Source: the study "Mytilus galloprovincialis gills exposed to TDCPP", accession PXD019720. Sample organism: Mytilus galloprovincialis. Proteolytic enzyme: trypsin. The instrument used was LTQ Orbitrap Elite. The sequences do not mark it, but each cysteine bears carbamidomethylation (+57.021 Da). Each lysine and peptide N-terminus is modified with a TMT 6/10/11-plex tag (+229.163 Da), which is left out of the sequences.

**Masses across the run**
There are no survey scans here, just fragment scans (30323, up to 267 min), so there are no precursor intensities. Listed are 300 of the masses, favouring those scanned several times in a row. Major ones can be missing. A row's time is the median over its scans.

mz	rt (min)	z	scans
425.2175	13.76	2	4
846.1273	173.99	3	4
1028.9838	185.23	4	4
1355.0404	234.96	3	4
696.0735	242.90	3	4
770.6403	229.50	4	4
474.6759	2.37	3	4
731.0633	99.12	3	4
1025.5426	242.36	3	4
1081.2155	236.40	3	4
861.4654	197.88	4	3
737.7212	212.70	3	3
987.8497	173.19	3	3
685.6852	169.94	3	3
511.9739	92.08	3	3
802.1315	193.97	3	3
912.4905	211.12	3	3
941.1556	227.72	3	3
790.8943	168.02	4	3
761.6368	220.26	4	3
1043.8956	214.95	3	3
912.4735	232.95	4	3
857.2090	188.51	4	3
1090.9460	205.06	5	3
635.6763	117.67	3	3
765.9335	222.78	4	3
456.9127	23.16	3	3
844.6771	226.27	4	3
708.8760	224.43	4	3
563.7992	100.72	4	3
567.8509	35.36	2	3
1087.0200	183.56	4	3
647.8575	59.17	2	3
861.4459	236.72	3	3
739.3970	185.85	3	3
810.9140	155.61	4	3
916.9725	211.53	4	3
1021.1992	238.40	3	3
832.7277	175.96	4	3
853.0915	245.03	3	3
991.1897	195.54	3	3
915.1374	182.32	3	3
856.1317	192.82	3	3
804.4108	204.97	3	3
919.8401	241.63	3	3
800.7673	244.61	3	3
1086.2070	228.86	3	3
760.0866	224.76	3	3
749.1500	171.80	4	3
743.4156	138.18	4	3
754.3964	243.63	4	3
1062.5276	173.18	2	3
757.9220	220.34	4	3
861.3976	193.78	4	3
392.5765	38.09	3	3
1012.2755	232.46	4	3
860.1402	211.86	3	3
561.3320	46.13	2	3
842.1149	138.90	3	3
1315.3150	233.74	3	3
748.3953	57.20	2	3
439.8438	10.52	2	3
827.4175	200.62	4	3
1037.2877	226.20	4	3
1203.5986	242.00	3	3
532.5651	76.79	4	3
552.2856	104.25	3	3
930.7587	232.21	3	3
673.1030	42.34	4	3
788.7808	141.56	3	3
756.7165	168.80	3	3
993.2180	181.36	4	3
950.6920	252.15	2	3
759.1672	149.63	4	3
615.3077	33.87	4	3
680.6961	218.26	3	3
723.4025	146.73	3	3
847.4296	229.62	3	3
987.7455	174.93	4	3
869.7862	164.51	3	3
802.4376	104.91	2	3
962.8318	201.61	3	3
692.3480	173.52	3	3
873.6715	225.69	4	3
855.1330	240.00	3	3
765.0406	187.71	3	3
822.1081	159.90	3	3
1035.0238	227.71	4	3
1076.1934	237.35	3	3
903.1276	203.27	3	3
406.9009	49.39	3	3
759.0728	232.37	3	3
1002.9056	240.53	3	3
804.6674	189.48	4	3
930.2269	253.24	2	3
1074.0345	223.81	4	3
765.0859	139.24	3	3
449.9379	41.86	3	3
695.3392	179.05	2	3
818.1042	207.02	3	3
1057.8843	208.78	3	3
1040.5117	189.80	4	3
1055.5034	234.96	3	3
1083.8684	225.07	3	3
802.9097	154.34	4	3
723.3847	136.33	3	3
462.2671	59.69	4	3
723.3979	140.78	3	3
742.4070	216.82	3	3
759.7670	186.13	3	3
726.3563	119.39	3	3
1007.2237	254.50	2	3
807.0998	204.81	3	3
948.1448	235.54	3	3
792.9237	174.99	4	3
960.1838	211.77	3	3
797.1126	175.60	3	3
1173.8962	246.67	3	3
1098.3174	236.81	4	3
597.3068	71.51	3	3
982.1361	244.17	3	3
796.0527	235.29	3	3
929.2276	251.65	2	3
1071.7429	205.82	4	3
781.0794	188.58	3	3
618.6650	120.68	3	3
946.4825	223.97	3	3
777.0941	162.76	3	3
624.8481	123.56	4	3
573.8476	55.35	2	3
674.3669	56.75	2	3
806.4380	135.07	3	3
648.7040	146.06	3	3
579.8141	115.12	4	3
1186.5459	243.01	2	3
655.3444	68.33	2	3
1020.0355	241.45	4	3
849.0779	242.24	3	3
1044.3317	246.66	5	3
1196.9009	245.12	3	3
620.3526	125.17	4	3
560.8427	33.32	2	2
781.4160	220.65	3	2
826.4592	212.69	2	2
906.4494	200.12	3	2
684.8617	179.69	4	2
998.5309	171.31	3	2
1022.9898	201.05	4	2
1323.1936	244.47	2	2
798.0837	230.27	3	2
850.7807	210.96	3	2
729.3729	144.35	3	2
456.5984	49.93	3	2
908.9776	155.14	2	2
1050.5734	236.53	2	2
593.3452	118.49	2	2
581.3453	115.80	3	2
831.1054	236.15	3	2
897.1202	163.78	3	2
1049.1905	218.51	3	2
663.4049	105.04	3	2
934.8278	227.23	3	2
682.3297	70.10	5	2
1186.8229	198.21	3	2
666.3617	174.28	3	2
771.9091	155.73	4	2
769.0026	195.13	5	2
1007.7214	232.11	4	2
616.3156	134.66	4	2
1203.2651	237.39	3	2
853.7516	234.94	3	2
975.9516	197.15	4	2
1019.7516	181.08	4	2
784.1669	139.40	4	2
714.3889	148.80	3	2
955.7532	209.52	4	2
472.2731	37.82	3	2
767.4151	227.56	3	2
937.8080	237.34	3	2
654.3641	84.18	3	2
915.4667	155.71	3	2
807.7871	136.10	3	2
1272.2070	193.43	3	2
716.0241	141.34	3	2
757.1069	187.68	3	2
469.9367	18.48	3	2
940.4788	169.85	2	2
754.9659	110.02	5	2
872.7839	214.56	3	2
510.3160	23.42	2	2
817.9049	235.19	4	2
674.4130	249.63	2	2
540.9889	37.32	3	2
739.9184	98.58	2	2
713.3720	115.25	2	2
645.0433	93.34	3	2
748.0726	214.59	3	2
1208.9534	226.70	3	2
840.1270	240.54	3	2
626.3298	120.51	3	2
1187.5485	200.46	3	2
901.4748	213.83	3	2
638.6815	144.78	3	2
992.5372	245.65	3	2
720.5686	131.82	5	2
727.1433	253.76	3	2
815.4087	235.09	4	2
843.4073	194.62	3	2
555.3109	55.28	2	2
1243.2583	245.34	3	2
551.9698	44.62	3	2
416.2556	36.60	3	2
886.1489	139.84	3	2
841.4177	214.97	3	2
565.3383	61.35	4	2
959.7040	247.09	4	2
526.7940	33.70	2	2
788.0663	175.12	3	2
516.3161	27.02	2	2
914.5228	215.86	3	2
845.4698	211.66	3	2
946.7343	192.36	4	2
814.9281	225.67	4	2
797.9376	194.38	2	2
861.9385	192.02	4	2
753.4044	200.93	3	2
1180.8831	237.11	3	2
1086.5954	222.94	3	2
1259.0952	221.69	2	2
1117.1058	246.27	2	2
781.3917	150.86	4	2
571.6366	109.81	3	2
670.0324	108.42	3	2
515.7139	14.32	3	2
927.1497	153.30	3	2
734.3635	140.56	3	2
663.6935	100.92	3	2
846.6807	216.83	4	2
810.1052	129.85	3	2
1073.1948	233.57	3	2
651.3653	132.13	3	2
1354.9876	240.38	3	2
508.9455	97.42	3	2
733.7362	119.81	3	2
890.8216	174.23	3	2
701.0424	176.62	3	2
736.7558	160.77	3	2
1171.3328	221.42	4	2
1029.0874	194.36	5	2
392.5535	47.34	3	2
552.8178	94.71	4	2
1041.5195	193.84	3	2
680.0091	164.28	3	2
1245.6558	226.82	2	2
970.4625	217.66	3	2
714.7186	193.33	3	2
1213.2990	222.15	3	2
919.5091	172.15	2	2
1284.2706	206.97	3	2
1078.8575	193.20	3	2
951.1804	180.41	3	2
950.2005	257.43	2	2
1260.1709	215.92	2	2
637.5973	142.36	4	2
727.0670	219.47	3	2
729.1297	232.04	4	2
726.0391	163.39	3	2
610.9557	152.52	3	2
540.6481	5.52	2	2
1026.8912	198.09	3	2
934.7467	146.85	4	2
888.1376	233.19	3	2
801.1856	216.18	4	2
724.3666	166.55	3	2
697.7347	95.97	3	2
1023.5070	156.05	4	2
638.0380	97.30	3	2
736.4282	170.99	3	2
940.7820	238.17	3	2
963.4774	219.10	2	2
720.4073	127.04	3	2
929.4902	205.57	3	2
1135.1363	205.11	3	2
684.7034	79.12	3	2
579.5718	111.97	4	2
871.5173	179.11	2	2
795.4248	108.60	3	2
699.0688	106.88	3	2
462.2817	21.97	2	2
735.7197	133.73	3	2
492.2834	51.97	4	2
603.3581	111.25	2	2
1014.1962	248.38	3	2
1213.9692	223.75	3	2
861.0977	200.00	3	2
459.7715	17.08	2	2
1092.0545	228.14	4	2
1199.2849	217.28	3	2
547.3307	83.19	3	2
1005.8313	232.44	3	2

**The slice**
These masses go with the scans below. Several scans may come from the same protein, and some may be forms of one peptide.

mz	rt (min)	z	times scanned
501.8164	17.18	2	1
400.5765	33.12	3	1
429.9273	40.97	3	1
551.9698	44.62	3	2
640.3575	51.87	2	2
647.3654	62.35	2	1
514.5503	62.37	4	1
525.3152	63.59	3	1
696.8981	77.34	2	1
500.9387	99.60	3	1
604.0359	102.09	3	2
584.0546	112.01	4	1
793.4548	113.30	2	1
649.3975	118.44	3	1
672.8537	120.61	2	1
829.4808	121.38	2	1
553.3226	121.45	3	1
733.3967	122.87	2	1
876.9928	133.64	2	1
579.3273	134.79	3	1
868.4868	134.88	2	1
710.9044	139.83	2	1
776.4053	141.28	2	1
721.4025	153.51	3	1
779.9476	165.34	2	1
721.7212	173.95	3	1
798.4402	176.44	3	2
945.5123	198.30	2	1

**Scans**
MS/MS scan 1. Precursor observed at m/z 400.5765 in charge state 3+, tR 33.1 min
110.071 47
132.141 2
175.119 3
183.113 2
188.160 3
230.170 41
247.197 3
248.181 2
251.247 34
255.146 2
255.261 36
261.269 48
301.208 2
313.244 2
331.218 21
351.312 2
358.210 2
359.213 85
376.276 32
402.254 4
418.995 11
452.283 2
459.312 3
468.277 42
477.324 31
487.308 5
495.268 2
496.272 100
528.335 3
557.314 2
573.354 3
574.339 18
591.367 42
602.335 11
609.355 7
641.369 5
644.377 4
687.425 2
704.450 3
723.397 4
Ions assigned: 376.276 [y1 +K]; 591.367 [y4 +SAG]; 704.450 [y5 +L]; 359.213 [b1 +E]; 496.272 [b2 +H]; 609.355 [b3 +L]; 487.308 [y3-17]; 573.354 [y4-18]; 574.339 [y4-17]; 687.425 [y5-17]; 331.218 [a1]; 468.277 [a2]; 110.071 [Imm-H]; 230.170 [whole tag]
Top candidate: EHLSAGK
Probability: 90%
Source protein: Rho GTPase-activating protein 18/28/40 (MGAL_10B080308, A0A8B6BDD0)

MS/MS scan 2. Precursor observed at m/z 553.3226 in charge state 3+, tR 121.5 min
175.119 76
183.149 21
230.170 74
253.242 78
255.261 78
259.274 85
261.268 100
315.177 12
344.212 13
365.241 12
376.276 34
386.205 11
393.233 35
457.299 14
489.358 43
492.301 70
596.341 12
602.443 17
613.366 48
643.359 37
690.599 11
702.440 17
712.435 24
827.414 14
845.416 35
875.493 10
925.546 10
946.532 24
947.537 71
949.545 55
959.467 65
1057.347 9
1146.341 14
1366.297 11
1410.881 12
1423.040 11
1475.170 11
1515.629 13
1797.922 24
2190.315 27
Ions assigned: 376.276 [y1 +K]; 489.358 [y2 +L]; 602.443 [y3 +I]; 344.212 [b1 +N]; 457.299 [b2 +L]; 643.359 [b4 +AD]; 845.416 [b6 +SD]; 959.467 [b7 +N]; 827.414 [b6-18]; 230.170 [whole tag]
Top candidate: NLADSDNPILK
Probability: 99%
Source protein: non-specific serine/threonine protein kinase (MGAL_10B001081, A0A8B6HD03)

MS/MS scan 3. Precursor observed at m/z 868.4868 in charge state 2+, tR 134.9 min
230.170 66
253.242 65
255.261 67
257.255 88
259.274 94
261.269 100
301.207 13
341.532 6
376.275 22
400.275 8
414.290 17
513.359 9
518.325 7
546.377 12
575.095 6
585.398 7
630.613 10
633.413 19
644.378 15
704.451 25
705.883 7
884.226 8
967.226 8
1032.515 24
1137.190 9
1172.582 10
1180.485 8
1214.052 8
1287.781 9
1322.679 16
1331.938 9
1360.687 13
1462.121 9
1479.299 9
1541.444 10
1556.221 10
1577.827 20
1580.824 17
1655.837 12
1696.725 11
Ions assigned: 376.275 [y1 +K]; 546.377 [y3 +GL]; 633.413 [y4 +S]; 704.451 [y5 +A]; 1322.679 [y10]; 301.207 [b1 +A]; 414.290 [b2 +L]; 644.378 [b4 +TE]; 1032.515 [b7 +CLD]; 1360.687 [b11]; 1172.582 [b9-18]; 230.170 [whole tag]
Top candidate: ALTECLDASGLK
Probability: 99%
Source protein: threonine--tRNA ligase (MGAL_10B042601, A0A8B6C556)

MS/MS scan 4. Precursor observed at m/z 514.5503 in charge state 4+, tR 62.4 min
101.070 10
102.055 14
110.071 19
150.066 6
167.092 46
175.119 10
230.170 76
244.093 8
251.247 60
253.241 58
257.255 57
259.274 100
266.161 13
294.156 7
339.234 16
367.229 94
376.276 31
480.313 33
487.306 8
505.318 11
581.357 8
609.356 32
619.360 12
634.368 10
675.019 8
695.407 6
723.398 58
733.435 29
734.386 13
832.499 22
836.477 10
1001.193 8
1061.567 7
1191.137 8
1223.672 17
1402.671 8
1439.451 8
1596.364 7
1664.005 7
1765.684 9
Ions assigned: 376.276 [y1 +K]; 505.318 [y2 +E]; 619.360 [y3 +N]; 734.386 [y4 +D]; 367.229 [b1 +H]; 480.313 [b2 +L]; 609.356 [b3 +E]; 723.398 [b4 +N]; 836.477 [b5 +L]; 487.306 [y2-18]; 339.234 [a1]; 581.357 [a3]; 695.407 [a4]; 101.070 [Imm-Q]; 102.055 [Imm-E]; 110.071 [Imm-H]; 230.170 [whole tag]
Top candidate: HLENLQKDNEK
Probability: 99%
Source protein: ODAD1 central coiled coil region domain-containing protein (MGAL_10B011298, A0A8B6CX54)

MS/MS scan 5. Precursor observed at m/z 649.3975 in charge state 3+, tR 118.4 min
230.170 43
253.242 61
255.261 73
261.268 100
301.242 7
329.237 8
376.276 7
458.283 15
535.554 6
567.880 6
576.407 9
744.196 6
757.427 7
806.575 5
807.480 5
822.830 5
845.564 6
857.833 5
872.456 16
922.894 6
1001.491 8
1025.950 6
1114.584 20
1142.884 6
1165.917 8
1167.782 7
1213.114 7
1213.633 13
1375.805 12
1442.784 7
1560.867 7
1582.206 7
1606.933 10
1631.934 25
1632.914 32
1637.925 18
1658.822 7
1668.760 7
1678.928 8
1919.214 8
Ions assigned: 376.276 [y1 +K]; 1375.805 [y8]; 329.237 [b1 +V]; 458.283 [b2 +E]; 757.427 [b5 +IGE]; 872.456 [b6 +D]; 1001.491 [b7 +E]; 1114.584 [b8 +L]; 1213.633 [b9 +V]; 301.242 [a1]; 230.170 [whole tag]
Top candidate: VEIGEDELVKK
Probability: 99%
Source protein: UV excision repair protein RAD23 (MGAL_10B089442, A0A8B6GTQ2)

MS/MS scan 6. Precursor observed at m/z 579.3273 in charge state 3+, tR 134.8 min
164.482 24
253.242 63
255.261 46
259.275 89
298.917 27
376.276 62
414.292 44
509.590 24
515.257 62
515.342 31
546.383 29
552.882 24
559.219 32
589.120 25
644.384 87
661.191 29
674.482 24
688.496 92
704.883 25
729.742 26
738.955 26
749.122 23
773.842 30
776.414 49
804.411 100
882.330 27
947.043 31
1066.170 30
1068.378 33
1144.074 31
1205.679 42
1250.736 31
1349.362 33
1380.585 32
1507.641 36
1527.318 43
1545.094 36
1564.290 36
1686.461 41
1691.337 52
Same neutral mass as scan 3, at another charge and at about the same time. Shared peaks include that scan's b2, b4, y1 and y3.
Ions assigned: 376.276 [y1 +K]; 546.383 [y3 +GL]; 414.292 [b2 +AL]; 515.342 [b3 +T]; 644.384 [b4 +E]; 804.411 [b5 +C]
Top candidate: ALTECLDASGLK
Probability: 99%
Source protein: threonine--tRNA ligase (MGAL_10B042601, A0A8B6C556)

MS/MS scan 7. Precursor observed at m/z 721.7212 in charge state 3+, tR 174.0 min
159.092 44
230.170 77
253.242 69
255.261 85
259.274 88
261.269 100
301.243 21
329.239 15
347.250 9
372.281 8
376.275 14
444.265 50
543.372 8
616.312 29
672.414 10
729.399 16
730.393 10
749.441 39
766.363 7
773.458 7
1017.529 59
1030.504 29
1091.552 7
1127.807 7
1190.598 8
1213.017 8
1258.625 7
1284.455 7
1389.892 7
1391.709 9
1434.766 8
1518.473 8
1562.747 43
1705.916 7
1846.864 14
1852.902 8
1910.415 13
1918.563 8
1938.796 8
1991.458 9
Ions assigned: 376.275 [y1 +K]; 749.441 [y4 +PFE]; 1434.766 [y9]; 329.239 [b1 +V]; 444.265 [b2 +N(+0.98)]; 616.312 [b4 +GD]; 729.399 [b5 +L]; 1030.504 [b7 +WD]; 1258.625 [b9 +LD]; 301.243 [a1]; 159.092 [Imm-W]; 230.170 [whole tag]
Top candidate: VN(+0.98)GDLWDLDRPFEK
Probability: 99%
Source protein: threonine--tRNA ligase (MGAL_10B042601, A0A8B6C556)

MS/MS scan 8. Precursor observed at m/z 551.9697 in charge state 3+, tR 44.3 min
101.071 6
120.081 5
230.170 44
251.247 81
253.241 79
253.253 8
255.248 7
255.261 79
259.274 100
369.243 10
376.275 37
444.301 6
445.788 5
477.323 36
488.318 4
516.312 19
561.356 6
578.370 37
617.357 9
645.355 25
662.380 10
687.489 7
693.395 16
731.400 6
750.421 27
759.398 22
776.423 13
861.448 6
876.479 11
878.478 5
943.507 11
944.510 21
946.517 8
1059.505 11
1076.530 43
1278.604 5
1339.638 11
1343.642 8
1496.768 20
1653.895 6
Ions assigned: 376.275 [y1 +K]; 477.323 [y2 +T]; 578.370 [y3 +T]; 693.395 [y4 +D]; 750.421 [y5 +G]; 878.478 [y6 +Q]; 662.380 [b3 +RFE]; 776.423 [b4 +N]; 1076.530 [b7 +QGD]; 861.448 [y6-17]; 516.312 [b2-17]; 645.355 [b3-17]; 759.398 [b4-17]; 1059.505 [b7-17]; 1653.895 [precursor]; 101.071 [Imm-Q]; 120.081 [Imm-F]; 230.170 [whole tag]
Top candidate: RFENQGDTTK
Probability: 99%
Source protein: ODAD1 central coiled coil region domain-containing protein (MGAL_10B011298, A0A8B6CX54)

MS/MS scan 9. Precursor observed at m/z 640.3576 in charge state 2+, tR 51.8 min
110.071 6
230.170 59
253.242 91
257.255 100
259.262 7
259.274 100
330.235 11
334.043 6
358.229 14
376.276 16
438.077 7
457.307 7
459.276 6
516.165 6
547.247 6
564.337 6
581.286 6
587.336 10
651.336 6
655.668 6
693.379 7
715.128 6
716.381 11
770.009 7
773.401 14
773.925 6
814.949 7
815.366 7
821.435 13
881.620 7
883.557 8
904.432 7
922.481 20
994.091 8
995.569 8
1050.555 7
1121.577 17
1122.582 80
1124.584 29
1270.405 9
Ions assigned: 376.276 [y1 +K]; 564.337 [y3 +GM]; 693.379 [y4 +E]; 821.435 [y6 +GA]; 922.481 [y7 +T]; 358.229 [b1 +Q]; 459.276 [b2 +T]; 587.336 [b4 +GA]; 716.381 [b5 +E]; 773.401 [b6 +G]; 904.432 [b7 +M]; 330.235 [a1]; 230.170 [whole tag]
Top candidate: QTGAEGMK
Probability: 98%
Source protein: Myosin XVIII (MGAL_10B019248, A0A8B6FHP7)

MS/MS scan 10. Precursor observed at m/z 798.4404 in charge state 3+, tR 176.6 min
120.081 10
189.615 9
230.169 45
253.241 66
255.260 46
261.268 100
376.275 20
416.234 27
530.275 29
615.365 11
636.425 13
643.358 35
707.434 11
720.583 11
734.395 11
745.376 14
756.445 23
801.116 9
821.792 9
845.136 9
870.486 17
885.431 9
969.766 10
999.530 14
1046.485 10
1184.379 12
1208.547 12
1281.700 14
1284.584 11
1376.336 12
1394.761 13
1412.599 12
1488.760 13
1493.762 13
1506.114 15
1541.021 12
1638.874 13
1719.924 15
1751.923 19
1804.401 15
Ions assigned: 376.275 [y1 +K]; 636.425 [y3 +FI]; 1281.700 [y9]; 416.234 [b2 +AD]; 530.275 [b3 +N]; 643.358 [b4 +I]; 756.445 [b5 +I]; 870.486 [b6 +N]; 999.530 [b7 +E]; 615.365 [a4]; 120.081 [Imm-F]; 230.169 [whole tag]
Top candidate: ADNIINEIASTDDRFIK
Probability: 99%
Source protein: Uncharacterized protein (MGAL_10B079475, A0A8B6GZT6)

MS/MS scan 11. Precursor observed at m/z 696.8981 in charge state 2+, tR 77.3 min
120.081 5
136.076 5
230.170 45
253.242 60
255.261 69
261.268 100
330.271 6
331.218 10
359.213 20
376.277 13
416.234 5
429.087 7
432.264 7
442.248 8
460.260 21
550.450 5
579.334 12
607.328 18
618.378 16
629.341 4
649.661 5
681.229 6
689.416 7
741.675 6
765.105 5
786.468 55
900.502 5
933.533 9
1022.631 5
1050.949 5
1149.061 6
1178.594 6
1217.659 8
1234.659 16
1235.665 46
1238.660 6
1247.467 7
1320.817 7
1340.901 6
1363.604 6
Ions assigned: 376.277 [y1 +K]; 618.378 [y4 +GGQ]; 689.416 [y5 +A]; 786.468 [y6 +P]; 933.533 [y7 +F]; 359.213 [b1 +E]; 460.260 [b2 +T]; 607.328 [b3 +F]; 442.248 [b2-18]; 331.218 [a1]; 432.264 [a2]; 579.334 [a3]; 120.081 [Imm-F]; 230.170 [whole tag]
Top candidate: ETFPAGGQK
Probability: 99%
Source protein: UV excision repair protein RAD23 (MGAL_10B089442, A0A8B6GTQ2)

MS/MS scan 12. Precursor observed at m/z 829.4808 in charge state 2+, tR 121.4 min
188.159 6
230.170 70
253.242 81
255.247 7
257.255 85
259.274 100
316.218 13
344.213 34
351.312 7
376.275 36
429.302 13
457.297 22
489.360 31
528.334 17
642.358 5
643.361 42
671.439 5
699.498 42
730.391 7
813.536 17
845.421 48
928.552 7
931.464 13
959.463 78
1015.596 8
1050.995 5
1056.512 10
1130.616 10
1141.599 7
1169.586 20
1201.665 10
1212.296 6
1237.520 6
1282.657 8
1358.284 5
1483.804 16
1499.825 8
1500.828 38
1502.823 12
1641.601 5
The same neutral mass as scan 2, at another charge and at about the same time. The peaks in common include scan 2's b1, b2, b4, b6, b7, y1 and y2.
Ions assigned: 376.275 [y1 +K]; 489.360 [y2 +L]; 699.498 [y4 +PI]; 813.536 [y5 +N]; 1015.596 [y7 +SD]; 1130.616 [y8 +D]; 1201.665 [y9 +A]; 344.213 [b1 +N]; 457.297 [b2 +L]; 528.334 [b3 +A]; 643.361 [b4 +D]; 730.391 [b5 +S]; 845.421 [b6 +D]; 959.463 [b7 +N]; 1056.512 [b8 +P]; 1169.586 [b9 +I]; 316.218 [a1]; 429.302 [a2]; 931.464 [a7]; 1141.599 [a9]; 230.170 [whole tag]
Top candidate: NLADSDNPILK
Probability: 99%
Source protein: non-specific serine/threonine protein kinase (MGAL_10B001081, A0A8B6HD03)

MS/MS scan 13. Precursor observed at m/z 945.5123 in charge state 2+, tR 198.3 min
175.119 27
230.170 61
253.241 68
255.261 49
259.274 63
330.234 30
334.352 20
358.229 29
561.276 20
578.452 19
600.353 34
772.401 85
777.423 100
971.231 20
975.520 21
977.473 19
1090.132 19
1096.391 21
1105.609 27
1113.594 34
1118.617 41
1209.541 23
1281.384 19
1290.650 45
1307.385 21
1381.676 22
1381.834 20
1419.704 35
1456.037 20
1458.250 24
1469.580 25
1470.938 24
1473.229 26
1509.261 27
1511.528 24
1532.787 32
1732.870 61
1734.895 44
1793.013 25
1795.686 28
Ions assigned: 175.119 [y1 +R]; 777.423 [y6]; 1118.617 [y9 +ILD]; 1419.704 [y12 +EGD]; 1532.787 [y13 +L]; 358.229 [b1 +Q]; 600.353 [b3 +LE]; 772.401 [b5 +GD]; 1113.594 [b8 +ILD]; 330.234 [a1]; 230.170 [whole tag]
Top candidate: QLEGDILDVNEIFR
Probability: 90%
Source protein: t-SNARE coiled-coil homology domain-containing protein (MGAL_10B058852, A0A8B6D756)

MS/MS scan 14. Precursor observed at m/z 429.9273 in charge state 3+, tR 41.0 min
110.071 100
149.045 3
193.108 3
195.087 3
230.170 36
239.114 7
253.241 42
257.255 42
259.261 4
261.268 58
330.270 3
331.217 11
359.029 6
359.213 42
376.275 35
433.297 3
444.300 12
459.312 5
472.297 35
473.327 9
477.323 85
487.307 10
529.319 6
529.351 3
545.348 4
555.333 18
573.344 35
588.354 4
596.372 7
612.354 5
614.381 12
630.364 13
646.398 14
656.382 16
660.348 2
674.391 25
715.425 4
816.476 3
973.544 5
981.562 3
Ions assigned: 376.275 [y1 +K]; 477.323 [y2 +T]; 614.381 [y3 +H]; 715.425 [y4 +T]; 816.476 [y5 +T]; 359.213 [b1 +E]; 472.297 [b2 +I]; 573.344 [b3 +T]; 674.391 [b4 +T]; 459.312 [y2-18]; 596.372 [y3-18]; 555.333 [b3-18]; 656.382 [b4-18]; 331.217 [a1]; 444.300 [a2]; 545.348 [a3]; 646.398 [a4]; 239.114 [internal-TH]; 110.071 [Imm-H]; 230.170 [whole tag]
Top candidate: EITTHTK
Probability: 99%
Source protein: non-specific serine/threonine protein kinase (MGAL_10B001081, A0A8B6HD03)

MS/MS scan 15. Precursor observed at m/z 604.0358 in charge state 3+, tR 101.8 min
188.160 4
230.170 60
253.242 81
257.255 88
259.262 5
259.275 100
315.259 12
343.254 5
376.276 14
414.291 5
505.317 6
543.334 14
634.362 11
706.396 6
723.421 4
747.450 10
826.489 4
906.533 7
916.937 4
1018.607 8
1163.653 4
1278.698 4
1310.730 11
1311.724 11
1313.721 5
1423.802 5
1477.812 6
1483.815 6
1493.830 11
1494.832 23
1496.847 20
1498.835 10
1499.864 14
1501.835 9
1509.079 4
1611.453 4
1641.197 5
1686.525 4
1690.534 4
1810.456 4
Ions assigned: 376.276 [y1 +K]; 505.317 [y2 +E]; 634.362 [y3 +E]; 747.450 [y4 +I]; 343.254 [b1 +I]; 414.291 [b2 +A]; 543.334 [b3 +E]; 706.396 [b4 +Y]; 315.259 [a1]; 230.170 [whole tag]
Top candidate: IAEYKIEEK
Probability: 90%
Source protein: UV excision repair protein RAD23 (MGAL_10B089442, A0A8B6GTQ2)

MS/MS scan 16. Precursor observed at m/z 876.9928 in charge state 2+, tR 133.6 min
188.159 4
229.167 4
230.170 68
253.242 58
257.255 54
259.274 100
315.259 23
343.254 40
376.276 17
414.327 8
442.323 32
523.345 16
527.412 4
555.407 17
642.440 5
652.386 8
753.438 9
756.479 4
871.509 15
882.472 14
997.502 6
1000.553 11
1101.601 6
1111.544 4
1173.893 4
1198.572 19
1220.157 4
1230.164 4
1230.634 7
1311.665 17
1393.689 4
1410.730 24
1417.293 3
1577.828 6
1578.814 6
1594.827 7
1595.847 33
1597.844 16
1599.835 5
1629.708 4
Ions assigned: 376.276 [y1 +K]; 523.345 [y2 +F]; 652.386 [y3 +E]; 753.438 [y4 +T]; 882.472 [y5 +E]; 997.502 [y6 +D]; 1111.544 [y7 +N]; 1198.572 [y8 +S]; 1311.665 [y9 +I]; 1410.730 [y10 +V]; 343.254 [b1 +I]; 442.323 [b2 +V]; 555.407 [b3 +I]; 642.440 [b4 +S]; 756.479 [b5 +N]; 871.509 [b6 +D]; 1000.553 [b7 +E]; 1101.601 [b8 +T]; 1230.634 [b9 +E]; 315.259 [a1]; 414.327 [a2]; 527.412 [a3]; 230.170 [whole tag]
Top candidate: IVISNDETEFK
Probability: 99%
Source protein: PH domain-containing protein (MGAL_10B044939, A0A8B6BZI0)

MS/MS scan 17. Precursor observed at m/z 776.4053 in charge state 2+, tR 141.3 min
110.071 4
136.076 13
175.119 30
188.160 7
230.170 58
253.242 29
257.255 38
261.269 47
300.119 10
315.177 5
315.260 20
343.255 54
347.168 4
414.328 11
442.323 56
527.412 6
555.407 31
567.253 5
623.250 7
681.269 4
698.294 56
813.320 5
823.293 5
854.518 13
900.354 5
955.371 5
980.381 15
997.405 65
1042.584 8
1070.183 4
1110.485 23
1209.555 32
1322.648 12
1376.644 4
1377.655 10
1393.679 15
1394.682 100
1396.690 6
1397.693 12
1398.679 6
Ions assigned: 175.119 [y1 +R]; 347.168 [y3 +GD]; 567.253 [y5 +GY]; 698.294 [y6 +M]; 813.320 [y7 +D]; 900.354 [y8 +S]; 997.405 [y9 +P]; 1110.485 [y10 +I]; 1209.555 [y11 +V]; 343.255 [b1 +L]; 442.323 [b2 +V]; 555.407 [b3 +I]; 854.518 [b6 +PSD]; 1042.584 [b8 +MG]; 681.269 [y6-17]; 980.381 [y9-17]; 315.260 [a1]; 414.328 [a2]; 527.412 [a3]; 300.119 [internal-PSD]; 136.076 [Imm-Y]; 230.170 [whole tag]
Top candidate: LVIPSDMGYGDR
Probability: 99%
Source protein: peptidylprolyl isomerase (AM593_10491, A0A3R5TR15)

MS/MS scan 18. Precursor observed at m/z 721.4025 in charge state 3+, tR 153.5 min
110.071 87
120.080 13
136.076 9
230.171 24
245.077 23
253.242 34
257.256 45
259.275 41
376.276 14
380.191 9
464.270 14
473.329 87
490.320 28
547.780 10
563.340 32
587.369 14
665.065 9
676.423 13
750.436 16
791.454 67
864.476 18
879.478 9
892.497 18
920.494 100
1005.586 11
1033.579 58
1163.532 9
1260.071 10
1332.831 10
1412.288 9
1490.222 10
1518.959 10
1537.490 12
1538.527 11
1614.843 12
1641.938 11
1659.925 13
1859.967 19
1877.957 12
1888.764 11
Ions assigned: 376.276 [y1 +K]; 473.329 [y2 +P]; 587.369 [y3 +N]; 750.436 [y4 +Y]; 879.478 [y5 +E]; 464.270 [b2 +YA]; 563.340 [b3 +V]; 676.423 [b4 +I]; 791.454 [b5 +D]; 920.494 [b6 +E]; 1033.579 [b7 +L]; 892.497 [a6]; 1005.586 [a7]; 245.077 [internal-DE]; 380.191 [internal-ELH]; 110.071 [Imm-H]; 136.076 [Imm-Y]; 230.171 [whole tag]
Top candidate: YAVIDELHLEYNPK
Probability: 99%
Source protein: Uncharacterized protein (MGAL_10B000850, A0A8B6FT57)

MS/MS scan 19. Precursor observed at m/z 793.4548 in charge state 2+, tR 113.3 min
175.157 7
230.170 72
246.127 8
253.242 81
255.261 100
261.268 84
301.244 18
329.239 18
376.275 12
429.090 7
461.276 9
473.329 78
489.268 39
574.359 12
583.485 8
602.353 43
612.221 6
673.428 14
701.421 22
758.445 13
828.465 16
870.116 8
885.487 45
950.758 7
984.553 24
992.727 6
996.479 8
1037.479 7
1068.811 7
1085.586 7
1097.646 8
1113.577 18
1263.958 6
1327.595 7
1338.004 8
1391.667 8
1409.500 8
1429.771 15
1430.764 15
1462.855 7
Ions assigned: 376.275 [y1 +K]; 473.329 [y2 +P]; 828.465 [y5 +PEE]; 885.487 [y6 +G]; 1097.646 [y8 +LV]; 329.239 [b1 +V]; 489.268 [b2 +C]; 602.353 [b3 +L]; 701.421 [b4 +V]; 758.445 [b5 +G]; 1113.577 [b8 +PEE]; 301.244 [a1]; 461.276 [a2]; 574.359 [a3]; 673.428 [a4]; 1085.586 [a8]; 230.170 [whole tag]
Top candidate: VCLVGPEEPK
Probability: 99%
Source protein: FAD dependent oxidoreductase domain-containing protein (MGAL_10B088719, A0A8B6E619)

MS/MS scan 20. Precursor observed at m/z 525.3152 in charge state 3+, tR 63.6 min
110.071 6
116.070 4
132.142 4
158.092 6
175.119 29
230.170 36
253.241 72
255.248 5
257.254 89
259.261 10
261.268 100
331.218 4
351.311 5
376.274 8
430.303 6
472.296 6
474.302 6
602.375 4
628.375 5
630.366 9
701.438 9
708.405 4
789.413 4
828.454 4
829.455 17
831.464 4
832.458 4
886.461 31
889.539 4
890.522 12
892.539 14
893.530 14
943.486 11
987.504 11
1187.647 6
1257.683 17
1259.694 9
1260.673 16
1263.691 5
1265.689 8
Ions assigned: 175.119 [y1 +R]; 474.302 [y4 +SLV]; 789.413 [y7 +GEE]; 886.461 [y8 +P]; 987.504 [y9 +T]; 158.092 [y1-17]; 230.170 [whole tag]
Top candidate: KTPGEESLVR
Probability: 90%
Source protein: Cullin-5 (MGAL_10B017527, A0A8B6GC79)

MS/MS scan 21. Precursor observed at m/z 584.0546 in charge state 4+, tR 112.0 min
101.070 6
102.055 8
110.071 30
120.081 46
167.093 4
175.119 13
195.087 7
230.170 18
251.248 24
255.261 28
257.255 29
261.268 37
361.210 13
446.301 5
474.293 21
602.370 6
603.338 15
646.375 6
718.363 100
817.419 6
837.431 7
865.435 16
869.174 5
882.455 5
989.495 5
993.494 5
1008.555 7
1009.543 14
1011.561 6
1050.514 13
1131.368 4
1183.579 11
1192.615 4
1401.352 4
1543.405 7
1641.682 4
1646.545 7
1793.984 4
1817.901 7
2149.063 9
Ions assigned: 175.119 [y1 +R]; 361.210 [b1 +M]; 474.293 [b2 +L]; 603.338 [b3 +E]; 718.363 [b4 +D]; 865.435 [b5 +F]; 993.494 [b6 +Q]; 1050.514 [b7 +G]; 446.301 [a2]; 167.093 [internal-GH-28]; 195.087 [internal-GH]; 101.070 [Imm-Q]; 102.055 [Imm-E]; 110.071 [Imm-H]; 120.081 [Imm-F]; 230.170 [whole tag]
Top candidate: MLEDFQGHLQKEEDR
Probability: 99%
Source protein: ODAD1 central coiled coil region domain-containing protein (MGAL_10B011298, A0A8B6CX54)

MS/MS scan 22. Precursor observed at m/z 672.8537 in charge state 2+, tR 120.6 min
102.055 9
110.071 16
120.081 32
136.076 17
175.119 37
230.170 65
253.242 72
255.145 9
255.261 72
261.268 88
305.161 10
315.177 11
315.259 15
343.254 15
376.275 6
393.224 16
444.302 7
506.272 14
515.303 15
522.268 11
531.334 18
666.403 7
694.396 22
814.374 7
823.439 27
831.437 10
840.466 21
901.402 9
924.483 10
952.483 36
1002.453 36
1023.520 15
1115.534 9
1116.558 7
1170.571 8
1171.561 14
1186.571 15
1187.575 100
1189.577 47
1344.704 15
Ions assigned: 175.119 [y1 +R]; 393.224 [y3 +AF]; 522.268 [y4 +E]; 814.374 [y6 +YE]; 901.402 [y7 +S]; 1002.453 [y8 +T]; 343.254 [b1 +I]; 444.302 [b2 +T]; 531.334 [b3 +S]; 694.396 [b4 +Y]; 823.439 [b5 +E]; 952.483 [b6 +E]; 1023.520 [b7 +A]; 305.161 [y2-17]; 315.259 [a1]; 666.403 [a4]; 924.483 [a6]; 1344.704 [precursor]; 102.055 [Imm-E]; 120.081 [Imm-F]; 136.076 [Imm-Y]; 230.170 [whole tag]
Top candidate: ITSYEEAFR
Probability: 99%
Source protein: ODAD1 central coiled coil region domain-containing protein (MGAL_10B011298, A0A8B6CX54)

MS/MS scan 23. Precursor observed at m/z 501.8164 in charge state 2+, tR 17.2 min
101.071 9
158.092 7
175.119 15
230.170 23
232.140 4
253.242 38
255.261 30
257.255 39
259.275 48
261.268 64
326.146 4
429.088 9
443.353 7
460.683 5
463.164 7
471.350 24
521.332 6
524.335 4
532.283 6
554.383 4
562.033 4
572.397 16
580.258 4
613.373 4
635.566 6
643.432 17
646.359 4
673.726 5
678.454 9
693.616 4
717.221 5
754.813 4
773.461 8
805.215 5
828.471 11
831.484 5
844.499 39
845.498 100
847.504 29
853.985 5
Ions assigned: none made
Top candidate: unknown

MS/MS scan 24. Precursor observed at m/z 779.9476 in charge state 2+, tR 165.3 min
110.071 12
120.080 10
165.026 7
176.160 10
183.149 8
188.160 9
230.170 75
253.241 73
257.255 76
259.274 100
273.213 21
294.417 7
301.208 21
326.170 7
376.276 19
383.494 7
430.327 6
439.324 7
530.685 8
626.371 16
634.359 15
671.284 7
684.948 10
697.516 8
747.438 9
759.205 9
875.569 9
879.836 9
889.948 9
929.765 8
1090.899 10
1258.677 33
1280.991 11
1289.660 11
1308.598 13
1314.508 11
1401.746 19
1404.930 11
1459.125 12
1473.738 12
Ions assigned: 376.276 [y1 +K]; 634.359 [y3 +EE]; 747.438 [y4 +L]; 1258.677 [y8]; 301.208 [b1 +A]; 626.371 [b4 +PID]; 273.213 [a1]; 230.170 [whole tag]
Top candidate: APIDWLEEK
Probability: 75%
Source protein: Alpha-1,3/1,6-mannosyltransferase ALG2 (MGAL_10B026528, A0A8B6GGJ6), if the peptide is right

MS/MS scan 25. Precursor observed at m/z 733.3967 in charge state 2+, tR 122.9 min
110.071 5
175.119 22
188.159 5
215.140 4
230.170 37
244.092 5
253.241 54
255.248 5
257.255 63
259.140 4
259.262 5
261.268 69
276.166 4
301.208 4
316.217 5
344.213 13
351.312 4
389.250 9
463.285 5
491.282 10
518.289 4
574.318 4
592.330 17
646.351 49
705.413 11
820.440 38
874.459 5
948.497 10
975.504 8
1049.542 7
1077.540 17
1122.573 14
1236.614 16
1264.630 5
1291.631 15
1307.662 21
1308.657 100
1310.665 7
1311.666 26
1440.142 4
Ions assigned: 175.119 [y1 +R]; 276.166 [y2 +T]; 389.250 [y3 +L]; 518.289 [y4 +E]; 646.351 [y5 +Q]; 874.459 [y7 +LD]; 975.504 [y8 +T]; 1122.573 [y9 +F]; 344.213 [b1 +N]; 491.282 [b2 +F]; 592.330 [b3 +T]; 705.413 [b4 +L]; 820.440 [b5 +D]; 948.497 [b6 +Q]; 1077.540 [b7 +E]; 259.140 [y2-17]; 574.318 [b3-18]; 316.217 [a1]; 463.285 [a2]; 1049.542 [a7]; 230.170 [whole tag]
Top candidate: NFTLDQELTR
Probability: 99%
Source protein: Myosin XVIII (MGAL_10B019248, A0A8B6FHP7)

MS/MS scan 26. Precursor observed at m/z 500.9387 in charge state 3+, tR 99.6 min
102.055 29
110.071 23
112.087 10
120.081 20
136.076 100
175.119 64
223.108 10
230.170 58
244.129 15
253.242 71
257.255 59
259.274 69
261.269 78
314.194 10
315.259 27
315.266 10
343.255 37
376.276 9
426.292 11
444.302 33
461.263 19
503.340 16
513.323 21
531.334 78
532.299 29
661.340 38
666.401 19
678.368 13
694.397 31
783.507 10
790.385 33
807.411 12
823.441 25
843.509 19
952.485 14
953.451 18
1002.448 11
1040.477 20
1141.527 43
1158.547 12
Compared with scan 22, this peptide measures about 156.10 Da heavier. Recurring here: that scan's b1, b2, b3, b4, b5, b6 and y1. Shifted by that mass: that scan's y4 to 678.368 (y5 here), y8 to 1158.547 (y9 here).
Ions assigned: 175.119 [y1 +R]; 678.368 [y5]; 807.411 [y6 +E]; 1158.547 [y9 +TSY]; 343.255 [b1 +I]; 444.302 [b2 +T]; 531.334 [b3 +S]; 694.397 [b4 +Y]; 823.441 [b5 +E]; 952.485 [b6 +E]; 314.194 [y2-17]; 461.263 [y3-17]; 532.299 [y4-17]; 661.340 [y5-17]; 790.385 [y6-17]; 953.451 [y7-17]; 1040.477 [y8-17]; 1141.527 [y9-17]; 426.292 [b2-18]; 513.323 [b3-18]; 315.259 [a1]; 503.340 [a3]; 666.401 [a4]; 102.055 [Imm-E]; 112.087 [Imm-R-17]; 120.081 [Imm-F]; 136.076 [Imm-Y]; 230.170 [whole tag]
Top candidate: ITSYEEAFRR
Probability: 99%
Source protein: ODAD1 central coiled coil region domain-containing protein (MGAL_10B011298, A0A8B6CX54)

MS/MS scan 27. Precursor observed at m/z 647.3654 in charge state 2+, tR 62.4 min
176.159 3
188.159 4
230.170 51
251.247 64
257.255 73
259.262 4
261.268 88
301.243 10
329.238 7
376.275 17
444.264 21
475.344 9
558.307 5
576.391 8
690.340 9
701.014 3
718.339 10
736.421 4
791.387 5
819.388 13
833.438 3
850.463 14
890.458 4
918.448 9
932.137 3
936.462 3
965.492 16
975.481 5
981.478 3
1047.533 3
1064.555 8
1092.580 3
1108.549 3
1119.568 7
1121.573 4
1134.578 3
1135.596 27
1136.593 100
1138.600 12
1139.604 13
Ions assigned: 376.275 [y1 +K]; 475.344 [y2 +V]; 576.391 [y3 +T]; 736.421 [y4 +C]; 850.463 [y5 +N]; 965.492 [y6 +D]; 329.238 [b1 +V]; 444.264 [b2 +D]; 558.307 [b3 +N]; 718.339 [b4 +C]; 819.388 [b5 +T]; 918.448 [b6 +V]; 833.438 [y5-17]; 301.243 [a1]; 690.340 [a4]; 791.387 [a5]; 890.458 [a6]; 230.170 [whole tag]
Top candidate: VDNCTVK
Probability: 99%
Source protein: peptidylprolyl isomerase (AM593_10491, A0A3R5TR15)

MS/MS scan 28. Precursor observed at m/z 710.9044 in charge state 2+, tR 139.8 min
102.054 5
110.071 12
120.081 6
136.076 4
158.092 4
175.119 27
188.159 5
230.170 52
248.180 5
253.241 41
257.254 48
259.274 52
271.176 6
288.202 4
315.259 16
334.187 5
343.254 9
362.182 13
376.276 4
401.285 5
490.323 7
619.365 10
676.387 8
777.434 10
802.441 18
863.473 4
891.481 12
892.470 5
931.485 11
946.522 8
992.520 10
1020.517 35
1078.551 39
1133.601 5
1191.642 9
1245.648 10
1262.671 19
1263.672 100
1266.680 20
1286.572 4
Ions assigned: 175.119 [y1 +R]; 288.202 [y2 +L]; 401.285 [y3 +I]; 802.441 [y7]; 931.485 [y8 +E]; 1078.551 [y9 +F]; 343.254 [b1 +I]; 490.323 [b2 +F]; 619.365 [b3 +E]; 676.387 [b4 +G]; 777.434 [b5 +T]; 891.481 [b6 +N]; 1020.517 [b7 +E]; 1133.601 [b8 +I]; 158.092 [y1-17]; 271.176 [y2-17]; 315.259 [a1]; 992.520 [a7]; 102.054 [Imm-E]; 120.081 [Imm-F]; 230.170 [whole tag]
Top candidate: IFEGTNEILR
Probability: 99%
Source protein: Very long-chain specific acyl-CoA dehydrogenase, mitochondrial (MGAL_10B037094, A0A8B6BWA9)

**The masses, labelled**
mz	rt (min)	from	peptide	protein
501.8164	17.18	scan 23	not assigned	-
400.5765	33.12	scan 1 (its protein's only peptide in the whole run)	EHLSAGK	Rho GTPase-activating protein 18/28/40 (A0A8B6BDD0) (rests on one peptide)
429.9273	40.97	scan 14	EITTHTK	non-specific serine/threonine protein kinase (A0A8B6HD03)
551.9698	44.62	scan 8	RFENQGDTTK	ODAD1 central coiled coil region domain-containing protein (A0A8B6CX54)
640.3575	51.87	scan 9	QTGAEGMK	Myosin XVIII (A0A8B6FHP7)
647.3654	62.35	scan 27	VDNCTVK	peptidylprolyl isomerase (A0A3R5TR15)
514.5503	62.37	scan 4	HLENLQKDNEK	ODAD1 central coiled coil region domain-containing protein (A0A8B6CX54)
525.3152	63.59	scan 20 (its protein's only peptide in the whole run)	KTPGEESLVR	Cullin-5 (A0A8B6GC79) (rests on one peptide)
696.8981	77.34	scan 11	ETFPAGGQK	UV excision repair protein RAD23 (A0A8B6GTQ2)
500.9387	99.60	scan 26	ITSYEEAFRR	ODAD1 central coiled coil region domain-containing protein (A0A8B6CX54)
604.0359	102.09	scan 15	IAEYKIEEK	UV excision repair protein RAD23 (A0A8B6GTQ2)
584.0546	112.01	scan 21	MLEDFQGHLQKEEDR	ODAD1 central coiled coil region domain-containing protein (A0A8B6CX54)
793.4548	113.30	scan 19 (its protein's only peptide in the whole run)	VCLVGPEEPK	FAD dependent oxidoreductase domain-containing protein (A0A8B6E619) (rests on one peptide)
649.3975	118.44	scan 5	VEIGEDELVKK	UV excision repair protein RAD23 (A0A8B6GTQ2)
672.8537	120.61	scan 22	ITSYEEAFR	ODAD1 central coiled coil region domain-containing protein (A0A8B6CX54)
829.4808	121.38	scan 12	NLADSDNPILK	non-specific serine/threonine protein kinase (A0A8B6HD03)
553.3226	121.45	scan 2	NLADSDNPILK	non-specific serine/threonine protein kinase (A0A8B6HD03)
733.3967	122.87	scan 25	NFTLDQELTR	Myosin XVIII (A0A8B6FHP7)
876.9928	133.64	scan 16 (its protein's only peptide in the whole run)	IVISNDETEFK	PH domain-containing protein (A0A8B6BZI0) (rests on one peptide)
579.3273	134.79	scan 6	ALTECLDASGLK	threonine--tRNA ligase (A0A8B6C556)
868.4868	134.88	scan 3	ALTECLDASGLK	threonine--tRNA ligase (A0A8B6C556)
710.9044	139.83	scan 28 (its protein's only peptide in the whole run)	IFEGTNEILR	Very long-chain specific acyl-CoA dehydrogenase, mitochondrial (A0A8B6BWA9) (rests on one peptide)
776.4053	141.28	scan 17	LVIPSDMGYGDR	peptidylprolyl isomerase (A0A3R5TR15)
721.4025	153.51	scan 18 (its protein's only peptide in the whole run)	YAVIDELHLEYNPK	Uncharacterized protein (A0A8B6FT57) (rests on one peptide)
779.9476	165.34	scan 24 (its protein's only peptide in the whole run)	APIDWLEEK (uncertain)	Alpha-1,3/1,6-mannosyltransferase ALG2 (A0A8B6GGJ6), if the peptide is right (rests on one peptide)
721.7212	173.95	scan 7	VN(+0.98)GDLWDLDRPFEK	threonine--tRNA ligase (A0A8B6C556)
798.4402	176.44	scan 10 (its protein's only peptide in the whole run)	ADNIINEIASTDDRFIK	Uncharacterized protein (A0A8B6GZT6) (rests on one peptide)
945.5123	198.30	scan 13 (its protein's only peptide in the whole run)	QLEGDILDVNEIFR	t-SNARE coiled-coil homology domain-containing protein (A0A8B6D756) (rests on one peptide)

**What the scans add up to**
- Scans 2, 12 and 14: 2 peptides of non-specific serine/threonine protein kinase (MGAL_10B001081, A0A8B6HD03). These scans cover residues 172-178 and 334-344 of its 355 residues.
- Scans 3, 6 and 7: 2 peptides of threonine--tRNA ligase (MGAL_10B042601, A0A8B6C556). These scans cover residues 128-141 and 524-535 of its 728 residues.
- Scans 4, 8, 21, 22 and 26: 5 peptides of ODAD1 central coiled coil region domain-containing protein (MGAL_10B011298, A0A8B6CX54). These scans cover residues 300-309, 325-345 and 378-392 of its 566 residues.
- Scans 5, 11 and 15: 3 peptides of UV excision repair protein RAD23 (MGAL_10B089442, A0A8B6GTQ2). These scans cover residues 15-25, 37-45 and 59-67 of its 395 residues.
- Scans 9 and 25: 2 peptides of Myosin XVIII (MGAL_10B019248, A0A8B6FHP7). These scans cover residues 1491-1500 and 1672-1679 of its 1789 residues.
- Scans 17 and 27: 2 peptides of peptidylprolyl isomerase (AM593_10491, A0A3R5TR15). These scans cover residues 47-53 and 112-123 of its 135 residues.